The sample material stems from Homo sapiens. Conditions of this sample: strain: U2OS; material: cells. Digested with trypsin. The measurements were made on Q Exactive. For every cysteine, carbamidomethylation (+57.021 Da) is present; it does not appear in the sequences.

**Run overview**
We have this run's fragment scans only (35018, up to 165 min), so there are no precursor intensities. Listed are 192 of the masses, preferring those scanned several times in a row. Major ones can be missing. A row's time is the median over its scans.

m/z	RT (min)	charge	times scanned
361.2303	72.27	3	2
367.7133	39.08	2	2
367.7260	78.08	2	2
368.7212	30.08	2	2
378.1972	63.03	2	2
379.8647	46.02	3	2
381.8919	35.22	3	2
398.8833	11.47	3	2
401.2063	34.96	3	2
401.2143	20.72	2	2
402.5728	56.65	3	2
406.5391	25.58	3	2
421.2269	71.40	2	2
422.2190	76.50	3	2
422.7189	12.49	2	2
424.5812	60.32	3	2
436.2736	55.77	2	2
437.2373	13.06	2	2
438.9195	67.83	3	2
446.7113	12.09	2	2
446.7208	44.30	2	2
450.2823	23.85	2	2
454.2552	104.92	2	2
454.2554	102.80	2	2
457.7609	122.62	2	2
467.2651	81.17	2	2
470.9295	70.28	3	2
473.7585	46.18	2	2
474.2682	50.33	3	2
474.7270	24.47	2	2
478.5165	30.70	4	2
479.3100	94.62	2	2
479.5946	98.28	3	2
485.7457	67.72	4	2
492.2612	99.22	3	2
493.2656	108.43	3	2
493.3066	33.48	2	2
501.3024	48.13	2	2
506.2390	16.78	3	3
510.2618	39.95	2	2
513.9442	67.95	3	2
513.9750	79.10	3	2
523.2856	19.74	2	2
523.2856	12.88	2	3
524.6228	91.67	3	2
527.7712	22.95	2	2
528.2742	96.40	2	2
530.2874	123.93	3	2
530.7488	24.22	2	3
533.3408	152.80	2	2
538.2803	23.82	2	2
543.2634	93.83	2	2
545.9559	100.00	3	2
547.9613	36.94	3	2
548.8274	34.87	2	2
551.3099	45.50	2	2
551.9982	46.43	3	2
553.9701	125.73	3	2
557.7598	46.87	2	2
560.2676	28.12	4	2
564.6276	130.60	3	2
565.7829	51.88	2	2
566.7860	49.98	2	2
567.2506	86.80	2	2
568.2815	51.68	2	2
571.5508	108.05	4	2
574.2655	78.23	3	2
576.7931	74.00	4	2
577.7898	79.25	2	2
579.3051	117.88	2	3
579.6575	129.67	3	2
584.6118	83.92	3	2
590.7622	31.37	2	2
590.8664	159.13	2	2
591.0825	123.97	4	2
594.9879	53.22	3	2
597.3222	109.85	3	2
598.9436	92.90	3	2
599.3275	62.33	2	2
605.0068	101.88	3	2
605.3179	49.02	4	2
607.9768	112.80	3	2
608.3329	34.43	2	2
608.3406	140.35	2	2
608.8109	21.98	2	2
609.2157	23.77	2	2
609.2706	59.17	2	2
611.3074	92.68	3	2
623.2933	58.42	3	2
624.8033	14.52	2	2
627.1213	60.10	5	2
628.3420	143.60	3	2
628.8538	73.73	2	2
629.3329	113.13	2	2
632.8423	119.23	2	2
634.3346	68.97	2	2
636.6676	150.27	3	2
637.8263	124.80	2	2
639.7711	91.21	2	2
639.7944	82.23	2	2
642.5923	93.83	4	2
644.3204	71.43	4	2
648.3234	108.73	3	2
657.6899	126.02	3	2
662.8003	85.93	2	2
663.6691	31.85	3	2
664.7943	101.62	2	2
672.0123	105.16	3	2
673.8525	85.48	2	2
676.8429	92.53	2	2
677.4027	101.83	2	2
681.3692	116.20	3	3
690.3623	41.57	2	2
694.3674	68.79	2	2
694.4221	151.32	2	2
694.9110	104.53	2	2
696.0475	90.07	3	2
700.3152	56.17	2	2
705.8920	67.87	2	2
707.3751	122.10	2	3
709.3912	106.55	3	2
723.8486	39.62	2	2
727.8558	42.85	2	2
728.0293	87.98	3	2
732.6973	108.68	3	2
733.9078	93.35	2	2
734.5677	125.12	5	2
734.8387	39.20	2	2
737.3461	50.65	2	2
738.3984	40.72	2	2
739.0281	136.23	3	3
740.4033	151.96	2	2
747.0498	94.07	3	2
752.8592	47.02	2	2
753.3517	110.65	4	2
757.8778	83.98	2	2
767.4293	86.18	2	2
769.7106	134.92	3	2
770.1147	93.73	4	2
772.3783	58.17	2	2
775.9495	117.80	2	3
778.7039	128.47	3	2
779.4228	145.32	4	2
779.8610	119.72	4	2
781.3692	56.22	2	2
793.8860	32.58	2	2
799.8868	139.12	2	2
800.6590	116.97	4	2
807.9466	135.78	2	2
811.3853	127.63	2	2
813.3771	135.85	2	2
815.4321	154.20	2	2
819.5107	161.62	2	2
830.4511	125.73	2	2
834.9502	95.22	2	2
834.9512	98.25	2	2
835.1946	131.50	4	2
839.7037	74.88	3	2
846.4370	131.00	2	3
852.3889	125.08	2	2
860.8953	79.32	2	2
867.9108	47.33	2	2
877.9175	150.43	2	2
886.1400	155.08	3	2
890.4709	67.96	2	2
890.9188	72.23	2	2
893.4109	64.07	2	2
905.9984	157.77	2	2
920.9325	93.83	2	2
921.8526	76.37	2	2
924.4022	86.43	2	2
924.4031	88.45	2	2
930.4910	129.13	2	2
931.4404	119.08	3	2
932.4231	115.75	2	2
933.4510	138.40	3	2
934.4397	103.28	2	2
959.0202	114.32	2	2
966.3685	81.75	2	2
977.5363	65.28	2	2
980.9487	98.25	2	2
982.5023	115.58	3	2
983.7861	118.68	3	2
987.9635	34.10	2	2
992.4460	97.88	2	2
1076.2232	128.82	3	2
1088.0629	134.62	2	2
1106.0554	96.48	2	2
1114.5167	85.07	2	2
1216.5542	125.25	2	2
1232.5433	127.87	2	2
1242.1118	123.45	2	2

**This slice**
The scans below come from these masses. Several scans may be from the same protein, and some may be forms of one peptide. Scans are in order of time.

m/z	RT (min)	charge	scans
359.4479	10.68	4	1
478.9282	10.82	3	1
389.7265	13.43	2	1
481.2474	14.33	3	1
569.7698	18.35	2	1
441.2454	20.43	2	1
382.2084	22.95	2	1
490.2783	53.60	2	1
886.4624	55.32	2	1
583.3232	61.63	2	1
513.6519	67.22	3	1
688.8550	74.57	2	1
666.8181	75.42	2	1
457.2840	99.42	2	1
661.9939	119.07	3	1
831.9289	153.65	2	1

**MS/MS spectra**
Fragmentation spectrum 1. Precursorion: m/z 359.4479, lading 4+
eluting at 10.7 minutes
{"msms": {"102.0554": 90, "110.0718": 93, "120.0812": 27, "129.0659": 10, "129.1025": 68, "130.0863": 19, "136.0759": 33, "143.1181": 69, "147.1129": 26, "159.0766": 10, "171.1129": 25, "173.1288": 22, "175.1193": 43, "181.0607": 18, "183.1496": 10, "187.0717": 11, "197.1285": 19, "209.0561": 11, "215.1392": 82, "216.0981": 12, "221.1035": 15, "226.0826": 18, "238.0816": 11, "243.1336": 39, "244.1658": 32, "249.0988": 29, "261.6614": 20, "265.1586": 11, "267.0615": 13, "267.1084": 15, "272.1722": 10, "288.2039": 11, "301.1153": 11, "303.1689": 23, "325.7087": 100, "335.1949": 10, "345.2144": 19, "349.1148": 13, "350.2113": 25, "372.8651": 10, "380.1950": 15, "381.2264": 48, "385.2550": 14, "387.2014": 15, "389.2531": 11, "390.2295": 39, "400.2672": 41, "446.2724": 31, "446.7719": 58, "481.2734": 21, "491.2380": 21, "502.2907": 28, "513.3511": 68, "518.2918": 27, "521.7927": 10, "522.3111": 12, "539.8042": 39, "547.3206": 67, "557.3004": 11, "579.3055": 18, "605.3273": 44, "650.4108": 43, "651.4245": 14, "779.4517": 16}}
Top hit: LENGELEHIRPK
Estimated probability: 99%
Fragment assignments: 102.0554: immonium E; 110.0718: immonium H; 129.1025: y1-18; 130.0863: y1-17; 147.1129: y1; 159.0766: internal GE-28; 187.0717: internal GE; 215.1392: a2; 243.1336: b2; 244.1658: y2; 249.0988: internal EH-18; 267.1084: internal EH; 301.1153: internal ENG; 325.7087: y5^2+; 380.1950: internal LEH; 381.2264: y6-18^2+; 390.2295: y6^2+; 400.2672: y3; 446.7719: y7^2+; 502.2907: y8-18^2+; 513.3511: y4; 539.8042: y9^2+; 650.4108: y5; 779.4517: y6

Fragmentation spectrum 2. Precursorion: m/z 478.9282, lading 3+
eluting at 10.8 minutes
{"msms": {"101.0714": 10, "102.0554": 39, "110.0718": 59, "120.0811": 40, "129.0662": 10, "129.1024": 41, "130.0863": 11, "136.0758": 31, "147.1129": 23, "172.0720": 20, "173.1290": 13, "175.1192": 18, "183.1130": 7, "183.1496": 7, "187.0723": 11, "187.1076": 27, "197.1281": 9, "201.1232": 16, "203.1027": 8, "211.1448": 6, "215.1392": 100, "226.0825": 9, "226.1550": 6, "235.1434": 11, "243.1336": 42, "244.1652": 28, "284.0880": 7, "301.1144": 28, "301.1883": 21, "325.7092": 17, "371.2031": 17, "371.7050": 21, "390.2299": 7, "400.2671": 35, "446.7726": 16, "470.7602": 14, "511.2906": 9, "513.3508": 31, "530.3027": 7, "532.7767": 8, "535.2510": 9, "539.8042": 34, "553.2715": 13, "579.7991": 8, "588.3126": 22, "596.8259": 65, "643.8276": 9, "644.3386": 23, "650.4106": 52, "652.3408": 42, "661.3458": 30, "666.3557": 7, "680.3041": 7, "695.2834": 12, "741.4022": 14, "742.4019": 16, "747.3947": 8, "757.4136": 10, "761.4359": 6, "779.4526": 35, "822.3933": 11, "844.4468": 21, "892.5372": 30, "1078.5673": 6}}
Same neutral mass as scan 1, at another charge and at about the same time. Shared peaks include scan 1's y3, y4, y5, y5^2+, y6, y6^2+, y7^2+ and y9^2+.
Top hit: LENGELEHIRPK
Estimated probability: 99%
Fragment assignments: 102.0554: immonium E; 110.0718: immonium H; 129.1024: y1-18; 130.0863: y1-17; 147.1129: y1; 172.0720: internal NG; 187.0723: internal GE; 215.1392: a2; 226.1550: y2-18; 243.1336: b2; 244.1652: y2; 301.1144: internal ENG; 325.7092: y5^2+; 390.2299: y6^2+; 400.2671: y3; 446.7726: y7^2+; 511.2906: y8^2+; 513.3508: y4; 539.8042: y9^2+; 588.3126: y10-17^2+; 596.8259: y10^2+; 650.4106: y5; 652.3408: y11-18^2+; 661.3458: y11^2+; 761.4359: y6-18; 779.4526: y6; 892.5372: y7

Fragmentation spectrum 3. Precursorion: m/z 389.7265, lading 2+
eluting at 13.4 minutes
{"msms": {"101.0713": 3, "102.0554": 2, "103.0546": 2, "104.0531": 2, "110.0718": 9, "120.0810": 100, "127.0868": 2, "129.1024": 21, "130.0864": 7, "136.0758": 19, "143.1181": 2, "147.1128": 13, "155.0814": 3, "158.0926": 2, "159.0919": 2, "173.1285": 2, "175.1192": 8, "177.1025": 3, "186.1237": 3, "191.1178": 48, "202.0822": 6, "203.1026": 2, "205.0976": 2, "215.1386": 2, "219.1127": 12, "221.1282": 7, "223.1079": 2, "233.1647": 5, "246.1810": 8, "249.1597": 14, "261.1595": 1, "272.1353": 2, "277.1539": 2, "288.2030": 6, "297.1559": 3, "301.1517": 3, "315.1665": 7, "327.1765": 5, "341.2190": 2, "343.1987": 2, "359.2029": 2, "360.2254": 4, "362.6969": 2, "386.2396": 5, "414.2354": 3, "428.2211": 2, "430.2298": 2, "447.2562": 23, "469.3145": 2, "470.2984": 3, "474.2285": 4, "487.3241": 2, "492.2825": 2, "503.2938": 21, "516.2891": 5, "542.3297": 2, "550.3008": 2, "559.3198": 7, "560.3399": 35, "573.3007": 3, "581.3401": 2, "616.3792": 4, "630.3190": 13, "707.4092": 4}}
Top hit: AFISNVK
Estimated probability: 99%
Fragment assignments: 120.0810: immonium F; 129.1024: y1-18; 130.0864: y1-17; 147.1128: y1; 191.1178: a2; 202.0822: internal SN; 219.1127: b2; 233.1647: internal FI-28; 246.1810: y2; 261.1595: internal FI; 297.1559: internal ISN-18; 301.1517: internal SNV; 315.1665: internal ISN; 343.1987: y3-17; 360.2254: y3; 414.2354: internal ISNV; 430.2298: y4-17; 447.2562: y4; 542.3297: y5-18; 560.3399: y5; 707.4092: y6

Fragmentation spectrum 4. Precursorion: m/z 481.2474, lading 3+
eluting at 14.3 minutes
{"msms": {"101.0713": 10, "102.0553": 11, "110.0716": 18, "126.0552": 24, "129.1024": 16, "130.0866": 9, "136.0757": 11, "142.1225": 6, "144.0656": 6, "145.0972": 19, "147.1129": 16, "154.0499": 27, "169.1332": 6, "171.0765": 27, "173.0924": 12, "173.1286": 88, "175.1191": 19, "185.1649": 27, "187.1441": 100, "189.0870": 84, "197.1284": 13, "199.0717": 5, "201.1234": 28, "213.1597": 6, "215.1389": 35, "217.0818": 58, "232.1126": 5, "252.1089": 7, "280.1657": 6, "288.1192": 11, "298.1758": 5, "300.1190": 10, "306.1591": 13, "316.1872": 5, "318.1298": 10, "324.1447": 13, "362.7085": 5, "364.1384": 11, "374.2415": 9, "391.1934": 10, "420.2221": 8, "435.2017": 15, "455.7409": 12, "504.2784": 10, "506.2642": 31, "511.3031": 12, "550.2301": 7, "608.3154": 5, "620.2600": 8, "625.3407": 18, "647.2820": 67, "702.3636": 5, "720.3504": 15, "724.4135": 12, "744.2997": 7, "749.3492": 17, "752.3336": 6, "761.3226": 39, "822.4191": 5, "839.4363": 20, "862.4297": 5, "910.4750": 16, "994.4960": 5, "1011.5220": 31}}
Top hit: SETITADVNHNLK
Estimated probability: 99%
Fragment assignments: 102.0553: immonium E; 110.0716: immonium H; 129.1024: y1-18; 130.0866: y1-17; 147.1129: y1; 189.0870: a2; 199.0717: b2-18; 217.0818: b2; 288.1192: internal TAD; 298.1758: internal TIT-18; 300.1190: b3-18; 316.1872: internal TIT; 318.1298: b3; 362.7085: y6^2+; 374.2415: y3; 420.2221: y7^2+; 455.7409: y8^2+; 506.2642: y9^2+; 511.3031: y4; 608.3154: y5-17; 625.3407: y5; 724.4135: y6; 839.4363: y7; 910.4750: y8; 994.4960: y9-17; 1011.5220: y9

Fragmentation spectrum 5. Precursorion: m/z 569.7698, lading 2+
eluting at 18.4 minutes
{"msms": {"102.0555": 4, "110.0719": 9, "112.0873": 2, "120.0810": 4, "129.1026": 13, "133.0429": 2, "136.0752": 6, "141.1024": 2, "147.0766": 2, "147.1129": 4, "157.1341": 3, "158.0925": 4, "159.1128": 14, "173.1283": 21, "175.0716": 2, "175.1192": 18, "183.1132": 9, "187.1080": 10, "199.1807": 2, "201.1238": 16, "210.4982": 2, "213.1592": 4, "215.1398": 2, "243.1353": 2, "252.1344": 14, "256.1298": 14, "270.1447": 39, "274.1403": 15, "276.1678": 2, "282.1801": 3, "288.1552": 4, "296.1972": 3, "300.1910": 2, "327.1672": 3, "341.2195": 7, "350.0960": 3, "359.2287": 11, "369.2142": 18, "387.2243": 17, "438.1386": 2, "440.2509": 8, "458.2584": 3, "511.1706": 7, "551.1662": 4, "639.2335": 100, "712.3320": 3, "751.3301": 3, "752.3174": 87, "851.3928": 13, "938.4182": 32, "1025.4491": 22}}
Top hit: LSSAQDEGFGK
Estimated probability: 90%
Fragment assignments: 102.0555: immonium E; 120.0810: immonium F; 129.1026: y1-18; 147.1129: y1; 173.1283: a2; 183.1132: b2-18; 187.1080: y2-17; 201.1238: b2; 270.1447: b3-18; 288.1552: b3; 851.3928: y8; 938.4182: y9; 1025.4491: y10

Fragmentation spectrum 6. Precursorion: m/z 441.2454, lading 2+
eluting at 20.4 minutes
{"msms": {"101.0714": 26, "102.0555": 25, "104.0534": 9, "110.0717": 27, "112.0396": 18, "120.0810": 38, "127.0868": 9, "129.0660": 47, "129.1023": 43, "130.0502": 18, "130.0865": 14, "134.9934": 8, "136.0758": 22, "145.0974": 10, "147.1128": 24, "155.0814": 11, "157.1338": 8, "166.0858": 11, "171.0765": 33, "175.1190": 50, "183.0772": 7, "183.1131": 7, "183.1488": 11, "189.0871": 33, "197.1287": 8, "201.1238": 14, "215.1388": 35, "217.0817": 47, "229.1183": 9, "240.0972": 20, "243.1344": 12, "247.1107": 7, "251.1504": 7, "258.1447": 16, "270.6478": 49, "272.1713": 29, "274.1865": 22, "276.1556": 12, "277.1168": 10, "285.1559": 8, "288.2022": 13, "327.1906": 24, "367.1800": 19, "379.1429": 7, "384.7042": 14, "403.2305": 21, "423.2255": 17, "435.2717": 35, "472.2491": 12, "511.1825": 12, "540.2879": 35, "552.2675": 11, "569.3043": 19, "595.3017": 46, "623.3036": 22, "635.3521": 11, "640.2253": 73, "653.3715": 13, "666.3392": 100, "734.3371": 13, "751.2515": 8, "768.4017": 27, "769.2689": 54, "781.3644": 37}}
Top hit: EVHDIIR
Estimated probability: 35%
Fragment assignments: 102.0555: a1; 110.0717: immonium H; 175.1190: y1; 201.1238: a2; 229.1183: b2; 288.2022: y2; 327.1906: y5^2+; 653.3715: y5

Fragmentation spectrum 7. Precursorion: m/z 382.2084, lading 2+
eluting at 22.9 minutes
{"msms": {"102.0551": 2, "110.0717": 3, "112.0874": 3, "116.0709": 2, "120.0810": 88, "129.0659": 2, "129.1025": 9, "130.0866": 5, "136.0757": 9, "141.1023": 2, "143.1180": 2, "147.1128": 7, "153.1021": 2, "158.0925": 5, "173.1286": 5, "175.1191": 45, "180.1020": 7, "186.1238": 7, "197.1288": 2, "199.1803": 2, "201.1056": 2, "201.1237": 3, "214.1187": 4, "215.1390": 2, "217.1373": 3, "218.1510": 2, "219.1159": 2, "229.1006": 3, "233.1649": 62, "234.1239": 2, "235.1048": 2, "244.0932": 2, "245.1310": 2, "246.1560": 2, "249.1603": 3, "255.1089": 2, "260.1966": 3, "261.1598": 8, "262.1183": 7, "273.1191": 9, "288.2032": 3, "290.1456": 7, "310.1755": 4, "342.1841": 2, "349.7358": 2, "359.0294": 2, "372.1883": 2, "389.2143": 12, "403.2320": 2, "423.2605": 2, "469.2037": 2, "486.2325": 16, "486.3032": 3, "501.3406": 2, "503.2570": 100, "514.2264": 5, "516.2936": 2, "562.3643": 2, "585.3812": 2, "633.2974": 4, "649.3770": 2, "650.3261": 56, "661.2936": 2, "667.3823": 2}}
Top hit: FGGLQNK
Estimated probability: 75%
Fragment assignments: 120.0810: immonium F; 129.1025: y1-18; 130.0866: y1-17; 147.1128: y1; 234.1239: a3; 262.1183: b3; 372.1883: y3-17; 389.2143: y3; 486.2325: b5-17; 503.2570: b5

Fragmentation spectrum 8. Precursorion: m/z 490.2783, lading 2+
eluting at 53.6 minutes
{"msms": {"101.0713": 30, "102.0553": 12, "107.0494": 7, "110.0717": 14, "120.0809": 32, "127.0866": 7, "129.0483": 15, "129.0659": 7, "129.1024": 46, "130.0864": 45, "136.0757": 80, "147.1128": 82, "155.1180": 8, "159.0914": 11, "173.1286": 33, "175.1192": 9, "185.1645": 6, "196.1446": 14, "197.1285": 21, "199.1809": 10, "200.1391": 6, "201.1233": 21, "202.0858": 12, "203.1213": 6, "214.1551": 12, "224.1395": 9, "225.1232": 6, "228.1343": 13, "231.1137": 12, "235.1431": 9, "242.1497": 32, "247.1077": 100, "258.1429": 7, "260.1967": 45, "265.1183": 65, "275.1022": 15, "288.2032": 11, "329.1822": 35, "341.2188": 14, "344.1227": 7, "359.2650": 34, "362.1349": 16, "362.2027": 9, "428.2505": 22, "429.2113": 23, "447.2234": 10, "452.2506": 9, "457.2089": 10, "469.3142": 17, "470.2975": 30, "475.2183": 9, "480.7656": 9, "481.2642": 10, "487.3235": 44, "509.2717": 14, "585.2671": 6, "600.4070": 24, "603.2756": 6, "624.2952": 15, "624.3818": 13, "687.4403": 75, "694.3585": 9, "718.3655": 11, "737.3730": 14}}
Top hit: EYSLQVLK
Estimated probability: 99%
Fragment assignments: 101.0713: immonium Q; 102.0553: a1; 129.1024: y1-18; 130.0864: y1-17; 136.0757: immonium Y; 147.1128: y1; 173.1286: internal SL-28; 200.1391: internal QV-28; 201.1233: internal SL; 214.1551: internal LQ-28; 228.1343: internal QV; 242.1497: internal LQ; 260.1967: y2; 265.1183: a2; 275.1022: b2-18; 329.1822: internal SLQ; 341.2188: internal LQV; 359.2650: y3; 362.1349: b3-18; 428.2505: internal SLQV; 469.3142: y4-18; 470.2975: y4-17; 475.2183: b4-18; 487.3235: y4; 600.4070: y5; 603.2756: b5-18; 687.4403: y6

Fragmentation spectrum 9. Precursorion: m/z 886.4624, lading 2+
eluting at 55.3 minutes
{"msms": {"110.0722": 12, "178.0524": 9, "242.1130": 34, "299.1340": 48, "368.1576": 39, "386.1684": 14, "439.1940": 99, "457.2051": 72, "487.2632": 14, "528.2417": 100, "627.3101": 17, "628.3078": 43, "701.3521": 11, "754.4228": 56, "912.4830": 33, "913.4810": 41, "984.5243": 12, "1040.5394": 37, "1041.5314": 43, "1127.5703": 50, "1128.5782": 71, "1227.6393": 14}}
Top hit: not identified

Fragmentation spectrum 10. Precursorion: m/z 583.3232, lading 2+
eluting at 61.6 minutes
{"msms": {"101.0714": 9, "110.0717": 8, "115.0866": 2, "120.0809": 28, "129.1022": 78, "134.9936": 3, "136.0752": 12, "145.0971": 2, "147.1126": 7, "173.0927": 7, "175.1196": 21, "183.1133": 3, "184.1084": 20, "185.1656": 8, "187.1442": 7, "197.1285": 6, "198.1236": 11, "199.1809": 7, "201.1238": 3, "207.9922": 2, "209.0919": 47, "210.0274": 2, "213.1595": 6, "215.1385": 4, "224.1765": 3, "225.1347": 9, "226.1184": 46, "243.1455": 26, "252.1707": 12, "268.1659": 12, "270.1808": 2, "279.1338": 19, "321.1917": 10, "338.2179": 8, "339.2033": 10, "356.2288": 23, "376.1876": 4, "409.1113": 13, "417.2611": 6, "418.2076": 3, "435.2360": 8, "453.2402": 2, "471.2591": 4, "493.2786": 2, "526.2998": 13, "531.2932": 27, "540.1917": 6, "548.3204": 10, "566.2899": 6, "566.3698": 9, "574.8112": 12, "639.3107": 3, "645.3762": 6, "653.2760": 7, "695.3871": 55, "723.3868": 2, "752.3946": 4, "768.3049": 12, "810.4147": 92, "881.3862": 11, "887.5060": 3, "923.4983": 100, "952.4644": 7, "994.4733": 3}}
Top hit: NKLDFLRPY
Estimated probability: 99%
Fragment assignments: 120.0809: immonium F; 136.0752: immonium Y; 225.1347: b2-18; 226.1184: b2-17; 243.1455: b2; 279.1338: y2; 338.2179: b3-18; 339.2033: b3-17; 356.2288: b3; 376.1876: internal LDF; 417.2611: internal FLR; 418.2076: y3-17; 435.2360: y3; 471.2591: b4; 526.2998: y8^2+; 531.2932: y4-17; 548.3204: y4; 574.8112: parent-17^2+; 695.3871: y5; 810.4147: y6; 887.5060: b7; 923.4983: y7

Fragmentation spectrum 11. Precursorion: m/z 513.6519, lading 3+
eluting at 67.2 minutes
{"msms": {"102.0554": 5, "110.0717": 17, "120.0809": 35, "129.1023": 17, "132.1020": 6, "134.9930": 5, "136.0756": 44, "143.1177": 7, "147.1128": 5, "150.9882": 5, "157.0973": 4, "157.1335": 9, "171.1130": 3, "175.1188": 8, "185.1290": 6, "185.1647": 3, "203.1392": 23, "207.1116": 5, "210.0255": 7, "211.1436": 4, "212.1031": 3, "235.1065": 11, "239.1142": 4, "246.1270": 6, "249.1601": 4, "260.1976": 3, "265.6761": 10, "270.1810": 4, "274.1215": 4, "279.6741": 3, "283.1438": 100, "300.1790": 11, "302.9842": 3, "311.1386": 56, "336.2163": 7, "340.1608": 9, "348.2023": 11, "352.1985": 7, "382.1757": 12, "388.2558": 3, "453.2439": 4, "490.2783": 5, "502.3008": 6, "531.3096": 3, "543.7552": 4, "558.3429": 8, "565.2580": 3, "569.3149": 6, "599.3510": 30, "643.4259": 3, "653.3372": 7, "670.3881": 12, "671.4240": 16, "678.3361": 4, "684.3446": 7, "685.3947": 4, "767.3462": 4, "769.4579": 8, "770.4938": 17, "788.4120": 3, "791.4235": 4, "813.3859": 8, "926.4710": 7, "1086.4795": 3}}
Top hit: PLHPLLVVAPNQLK
Estimated probability: 99%
Fragment assignments: 110.0717: immonium H; 129.1023: y1-18; 147.1128: y1; 211.1436: b2; 260.1976: y2; 270.1810: internal VVA; 279.6741: b5^2+; 300.1790: y5^2+; 336.2163: b6^2+; 340.1608: internal PNQ; 348.2023: b3; 388.2558: y3; 453.2439: internal PNQL; 502.3008: y4; 558.3429: b5; 599.3510: y5; 643.4259: a6; 670.3881: y6; 671.4240: b6; 769.4579: y7; 770.4938: b7

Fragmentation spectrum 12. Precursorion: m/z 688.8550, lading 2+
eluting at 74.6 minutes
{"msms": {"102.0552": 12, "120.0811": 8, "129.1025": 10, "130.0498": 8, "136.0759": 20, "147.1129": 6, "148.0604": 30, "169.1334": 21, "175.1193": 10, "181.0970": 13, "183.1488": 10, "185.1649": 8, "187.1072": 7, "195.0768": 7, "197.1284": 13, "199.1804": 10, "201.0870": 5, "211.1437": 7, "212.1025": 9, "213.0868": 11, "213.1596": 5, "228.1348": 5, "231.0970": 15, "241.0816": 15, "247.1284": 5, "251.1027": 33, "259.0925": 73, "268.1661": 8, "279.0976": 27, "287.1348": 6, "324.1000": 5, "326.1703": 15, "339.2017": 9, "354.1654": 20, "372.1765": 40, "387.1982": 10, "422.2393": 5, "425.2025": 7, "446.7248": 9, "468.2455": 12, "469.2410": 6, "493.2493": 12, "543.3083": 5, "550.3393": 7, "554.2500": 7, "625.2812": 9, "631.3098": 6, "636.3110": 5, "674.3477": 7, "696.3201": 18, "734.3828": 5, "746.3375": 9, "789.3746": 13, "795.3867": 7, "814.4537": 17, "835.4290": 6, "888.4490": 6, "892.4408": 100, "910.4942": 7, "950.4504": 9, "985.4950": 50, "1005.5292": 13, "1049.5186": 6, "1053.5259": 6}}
Top hit: EEIIPVAAEYDK
Estimated probability: 90%
Fragment assignments: 102.0552: a1; 129.1025: y1-18; 136.0759: immonium Y; 147.1129: y1; 169.1334: internal PV-28; 183.1488: internal IP-28; 197.1284: internal PV; 201.0870: internal AE; 211.1437: internal IP; 231.0970: a2; 241.0816: b2-18; 251.1027: internal YD-28; 259.0925: b2; 268.1661: internal PVA; 279.0976: internal YD; 339.2017: internal PVAA; 354.1654: b3-18; 372.1765: b3; 425.2025: y3; 446.7248: y8^2+; 468.2455: internal PVAAE; 554.2500: y4; 625.2812: y5; 631.3098: internal PVAAEY; 696.3201: y6; 795.3867: y7; 892.4408: y8; 1005.5292: y9

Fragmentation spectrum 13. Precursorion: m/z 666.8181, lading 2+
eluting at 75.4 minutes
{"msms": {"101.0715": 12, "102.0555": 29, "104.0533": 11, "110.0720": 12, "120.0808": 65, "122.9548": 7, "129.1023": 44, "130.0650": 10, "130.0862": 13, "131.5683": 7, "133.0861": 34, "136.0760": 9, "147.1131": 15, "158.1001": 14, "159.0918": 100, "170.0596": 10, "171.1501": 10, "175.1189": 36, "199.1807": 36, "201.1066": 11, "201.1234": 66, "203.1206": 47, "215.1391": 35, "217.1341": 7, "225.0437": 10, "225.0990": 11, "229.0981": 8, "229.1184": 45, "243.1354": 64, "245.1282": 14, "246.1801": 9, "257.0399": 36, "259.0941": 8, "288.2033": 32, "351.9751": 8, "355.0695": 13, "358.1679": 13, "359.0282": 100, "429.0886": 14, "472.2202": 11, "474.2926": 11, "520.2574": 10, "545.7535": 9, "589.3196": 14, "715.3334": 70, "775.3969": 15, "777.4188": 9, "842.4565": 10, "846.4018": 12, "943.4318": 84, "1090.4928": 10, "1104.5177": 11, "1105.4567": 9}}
Top hit: VEEEAWDLDVK
Estimated probability: 99%
Fragment assignments: 102.0555: immonium E; 129.1023: y1-18; 130.0862: y1-17; 147.1131: y1; 159.0918: immonium W; 201.1234: a2; 229.1184: b2; 246.1801: y2; 474.2926: y4; 589.3196: y5; 775.3969: y6; 1104.5177: y9

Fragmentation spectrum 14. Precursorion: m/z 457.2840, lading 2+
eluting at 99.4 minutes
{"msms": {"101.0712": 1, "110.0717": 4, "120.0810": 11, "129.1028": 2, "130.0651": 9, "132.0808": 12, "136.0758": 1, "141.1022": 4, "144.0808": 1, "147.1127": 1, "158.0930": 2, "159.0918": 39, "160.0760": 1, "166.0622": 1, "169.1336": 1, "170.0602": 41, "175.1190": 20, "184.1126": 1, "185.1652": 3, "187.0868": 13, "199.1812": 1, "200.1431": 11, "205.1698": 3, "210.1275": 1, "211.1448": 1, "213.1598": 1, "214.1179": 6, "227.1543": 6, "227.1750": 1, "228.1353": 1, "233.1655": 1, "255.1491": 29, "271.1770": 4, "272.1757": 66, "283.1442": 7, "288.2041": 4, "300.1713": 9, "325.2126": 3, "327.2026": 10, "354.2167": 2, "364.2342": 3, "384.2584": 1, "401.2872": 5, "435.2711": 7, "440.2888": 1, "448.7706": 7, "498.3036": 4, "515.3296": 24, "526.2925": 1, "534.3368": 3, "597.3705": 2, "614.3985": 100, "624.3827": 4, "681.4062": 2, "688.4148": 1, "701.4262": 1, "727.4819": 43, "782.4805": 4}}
Top hit: WIVNLIR
Estimated probability: 99%
Fragment assignments: 158.0930: y1-17; 159.0918: immonium W; 175.1190: y1; 185.1652: internal IV-28; 199.1812: internal LI-28; 213.1598: internal IV; 214.1179: internal VN; 227.1750: internal LI; 228.1353: internal NL; 271.1770: y2-17; 272.1757: a2; 288.2041: y2; 300.1713: b2; 327.2026: internal IVN; 384.2584: y3-17; 401.2872: y3; 440.2888: internal IVNL; 448.7706: parent-17^2+; 498.3036: y4-17; 515.3296: y4; 597.3705: y5-17; 614.3985: y5; 727.4819: y6

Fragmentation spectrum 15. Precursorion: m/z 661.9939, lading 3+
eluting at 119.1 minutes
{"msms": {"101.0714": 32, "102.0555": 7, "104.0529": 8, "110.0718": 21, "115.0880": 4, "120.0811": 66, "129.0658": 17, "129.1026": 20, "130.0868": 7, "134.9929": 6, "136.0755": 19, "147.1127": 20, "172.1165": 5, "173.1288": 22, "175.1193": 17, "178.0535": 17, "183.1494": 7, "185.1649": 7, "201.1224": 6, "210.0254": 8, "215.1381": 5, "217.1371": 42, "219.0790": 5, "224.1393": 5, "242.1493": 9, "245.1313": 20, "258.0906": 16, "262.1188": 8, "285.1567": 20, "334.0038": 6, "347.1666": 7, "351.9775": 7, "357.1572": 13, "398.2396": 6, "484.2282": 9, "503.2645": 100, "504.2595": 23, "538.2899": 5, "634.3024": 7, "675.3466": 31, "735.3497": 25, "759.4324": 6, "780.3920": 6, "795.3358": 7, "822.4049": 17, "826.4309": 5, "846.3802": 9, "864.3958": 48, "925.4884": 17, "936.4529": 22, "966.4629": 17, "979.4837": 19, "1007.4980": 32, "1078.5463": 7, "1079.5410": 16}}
Top hit: EREFLFNAIETMPCVK
Estimated probability: 99%
Fragment assignments: 102.0555: a1; 104.0529: immonium M; 120.0811: immonium F; 129.1026: y1-18; 130.0868: y1-17; 147.1127: y1; 258.0906: internal PC; 262.1188: internal FN; 357.1572: internal PCV; 503.2645: y4; 504.2595: b8^2+; 634.3024: y5; 675.3466: b5; 735.3497: y6; 822.4049: b6; 846.3802: y7-18; 864.3958: y7; 936.4529: b7; 1007.4980: b8

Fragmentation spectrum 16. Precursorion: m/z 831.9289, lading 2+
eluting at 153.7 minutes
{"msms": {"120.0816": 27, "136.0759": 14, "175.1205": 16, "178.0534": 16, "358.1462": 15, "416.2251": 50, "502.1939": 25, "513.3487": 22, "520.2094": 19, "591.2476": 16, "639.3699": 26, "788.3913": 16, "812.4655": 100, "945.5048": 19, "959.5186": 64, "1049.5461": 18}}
Top hit: (+42.01)-MTTSGALFPSLVPGSR
Estimated probability: 90%
Fragment assignments: 120.0816: immonium F; 175.1205: y1; 358.1462: b3-18; 416.2251: y4; 502.1939: b5-18; 520.2094: b5; 591.2476: b6; 812.4655: y8; 959.5186: y9

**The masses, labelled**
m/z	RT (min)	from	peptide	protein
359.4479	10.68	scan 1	LENGELEHIRPK	PAFAH1B3
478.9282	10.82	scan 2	LENGELEHIRPK	PAFAH1B3
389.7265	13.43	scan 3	AFISNVK	CKAP5
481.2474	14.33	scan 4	SETITADVNHNLK	UAP1
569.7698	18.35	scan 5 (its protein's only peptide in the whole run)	LSSAQDEGFGK	ZNF165 (rests on one peptide)
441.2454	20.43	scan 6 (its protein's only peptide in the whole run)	EVHDIIR (only a guess)	HEATR4, if the peptide is right (rests on one peptide)
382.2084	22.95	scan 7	FGGLQNK (uncertain)	SMCHD1, if the peptide is right
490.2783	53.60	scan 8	EYSLQVLK	SHMT2
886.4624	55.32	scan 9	not assigned	-
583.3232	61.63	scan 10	NKLDFLRPY	PSMB7
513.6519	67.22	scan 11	PLHPLLVVAPNQLK	ELAC2
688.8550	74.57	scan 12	EEIIPVAAEYDK	ACADM
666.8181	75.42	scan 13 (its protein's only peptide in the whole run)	VEEEAWDLDVK	ARHGEF40 (rests on one peptide)
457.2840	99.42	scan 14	WIVNLIR	EIF3E
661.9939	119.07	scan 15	EREFLFNAIETMPCVK	RRM2
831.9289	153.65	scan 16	(+42.01)-MTTSGALFPSLVPGSR	ADRM1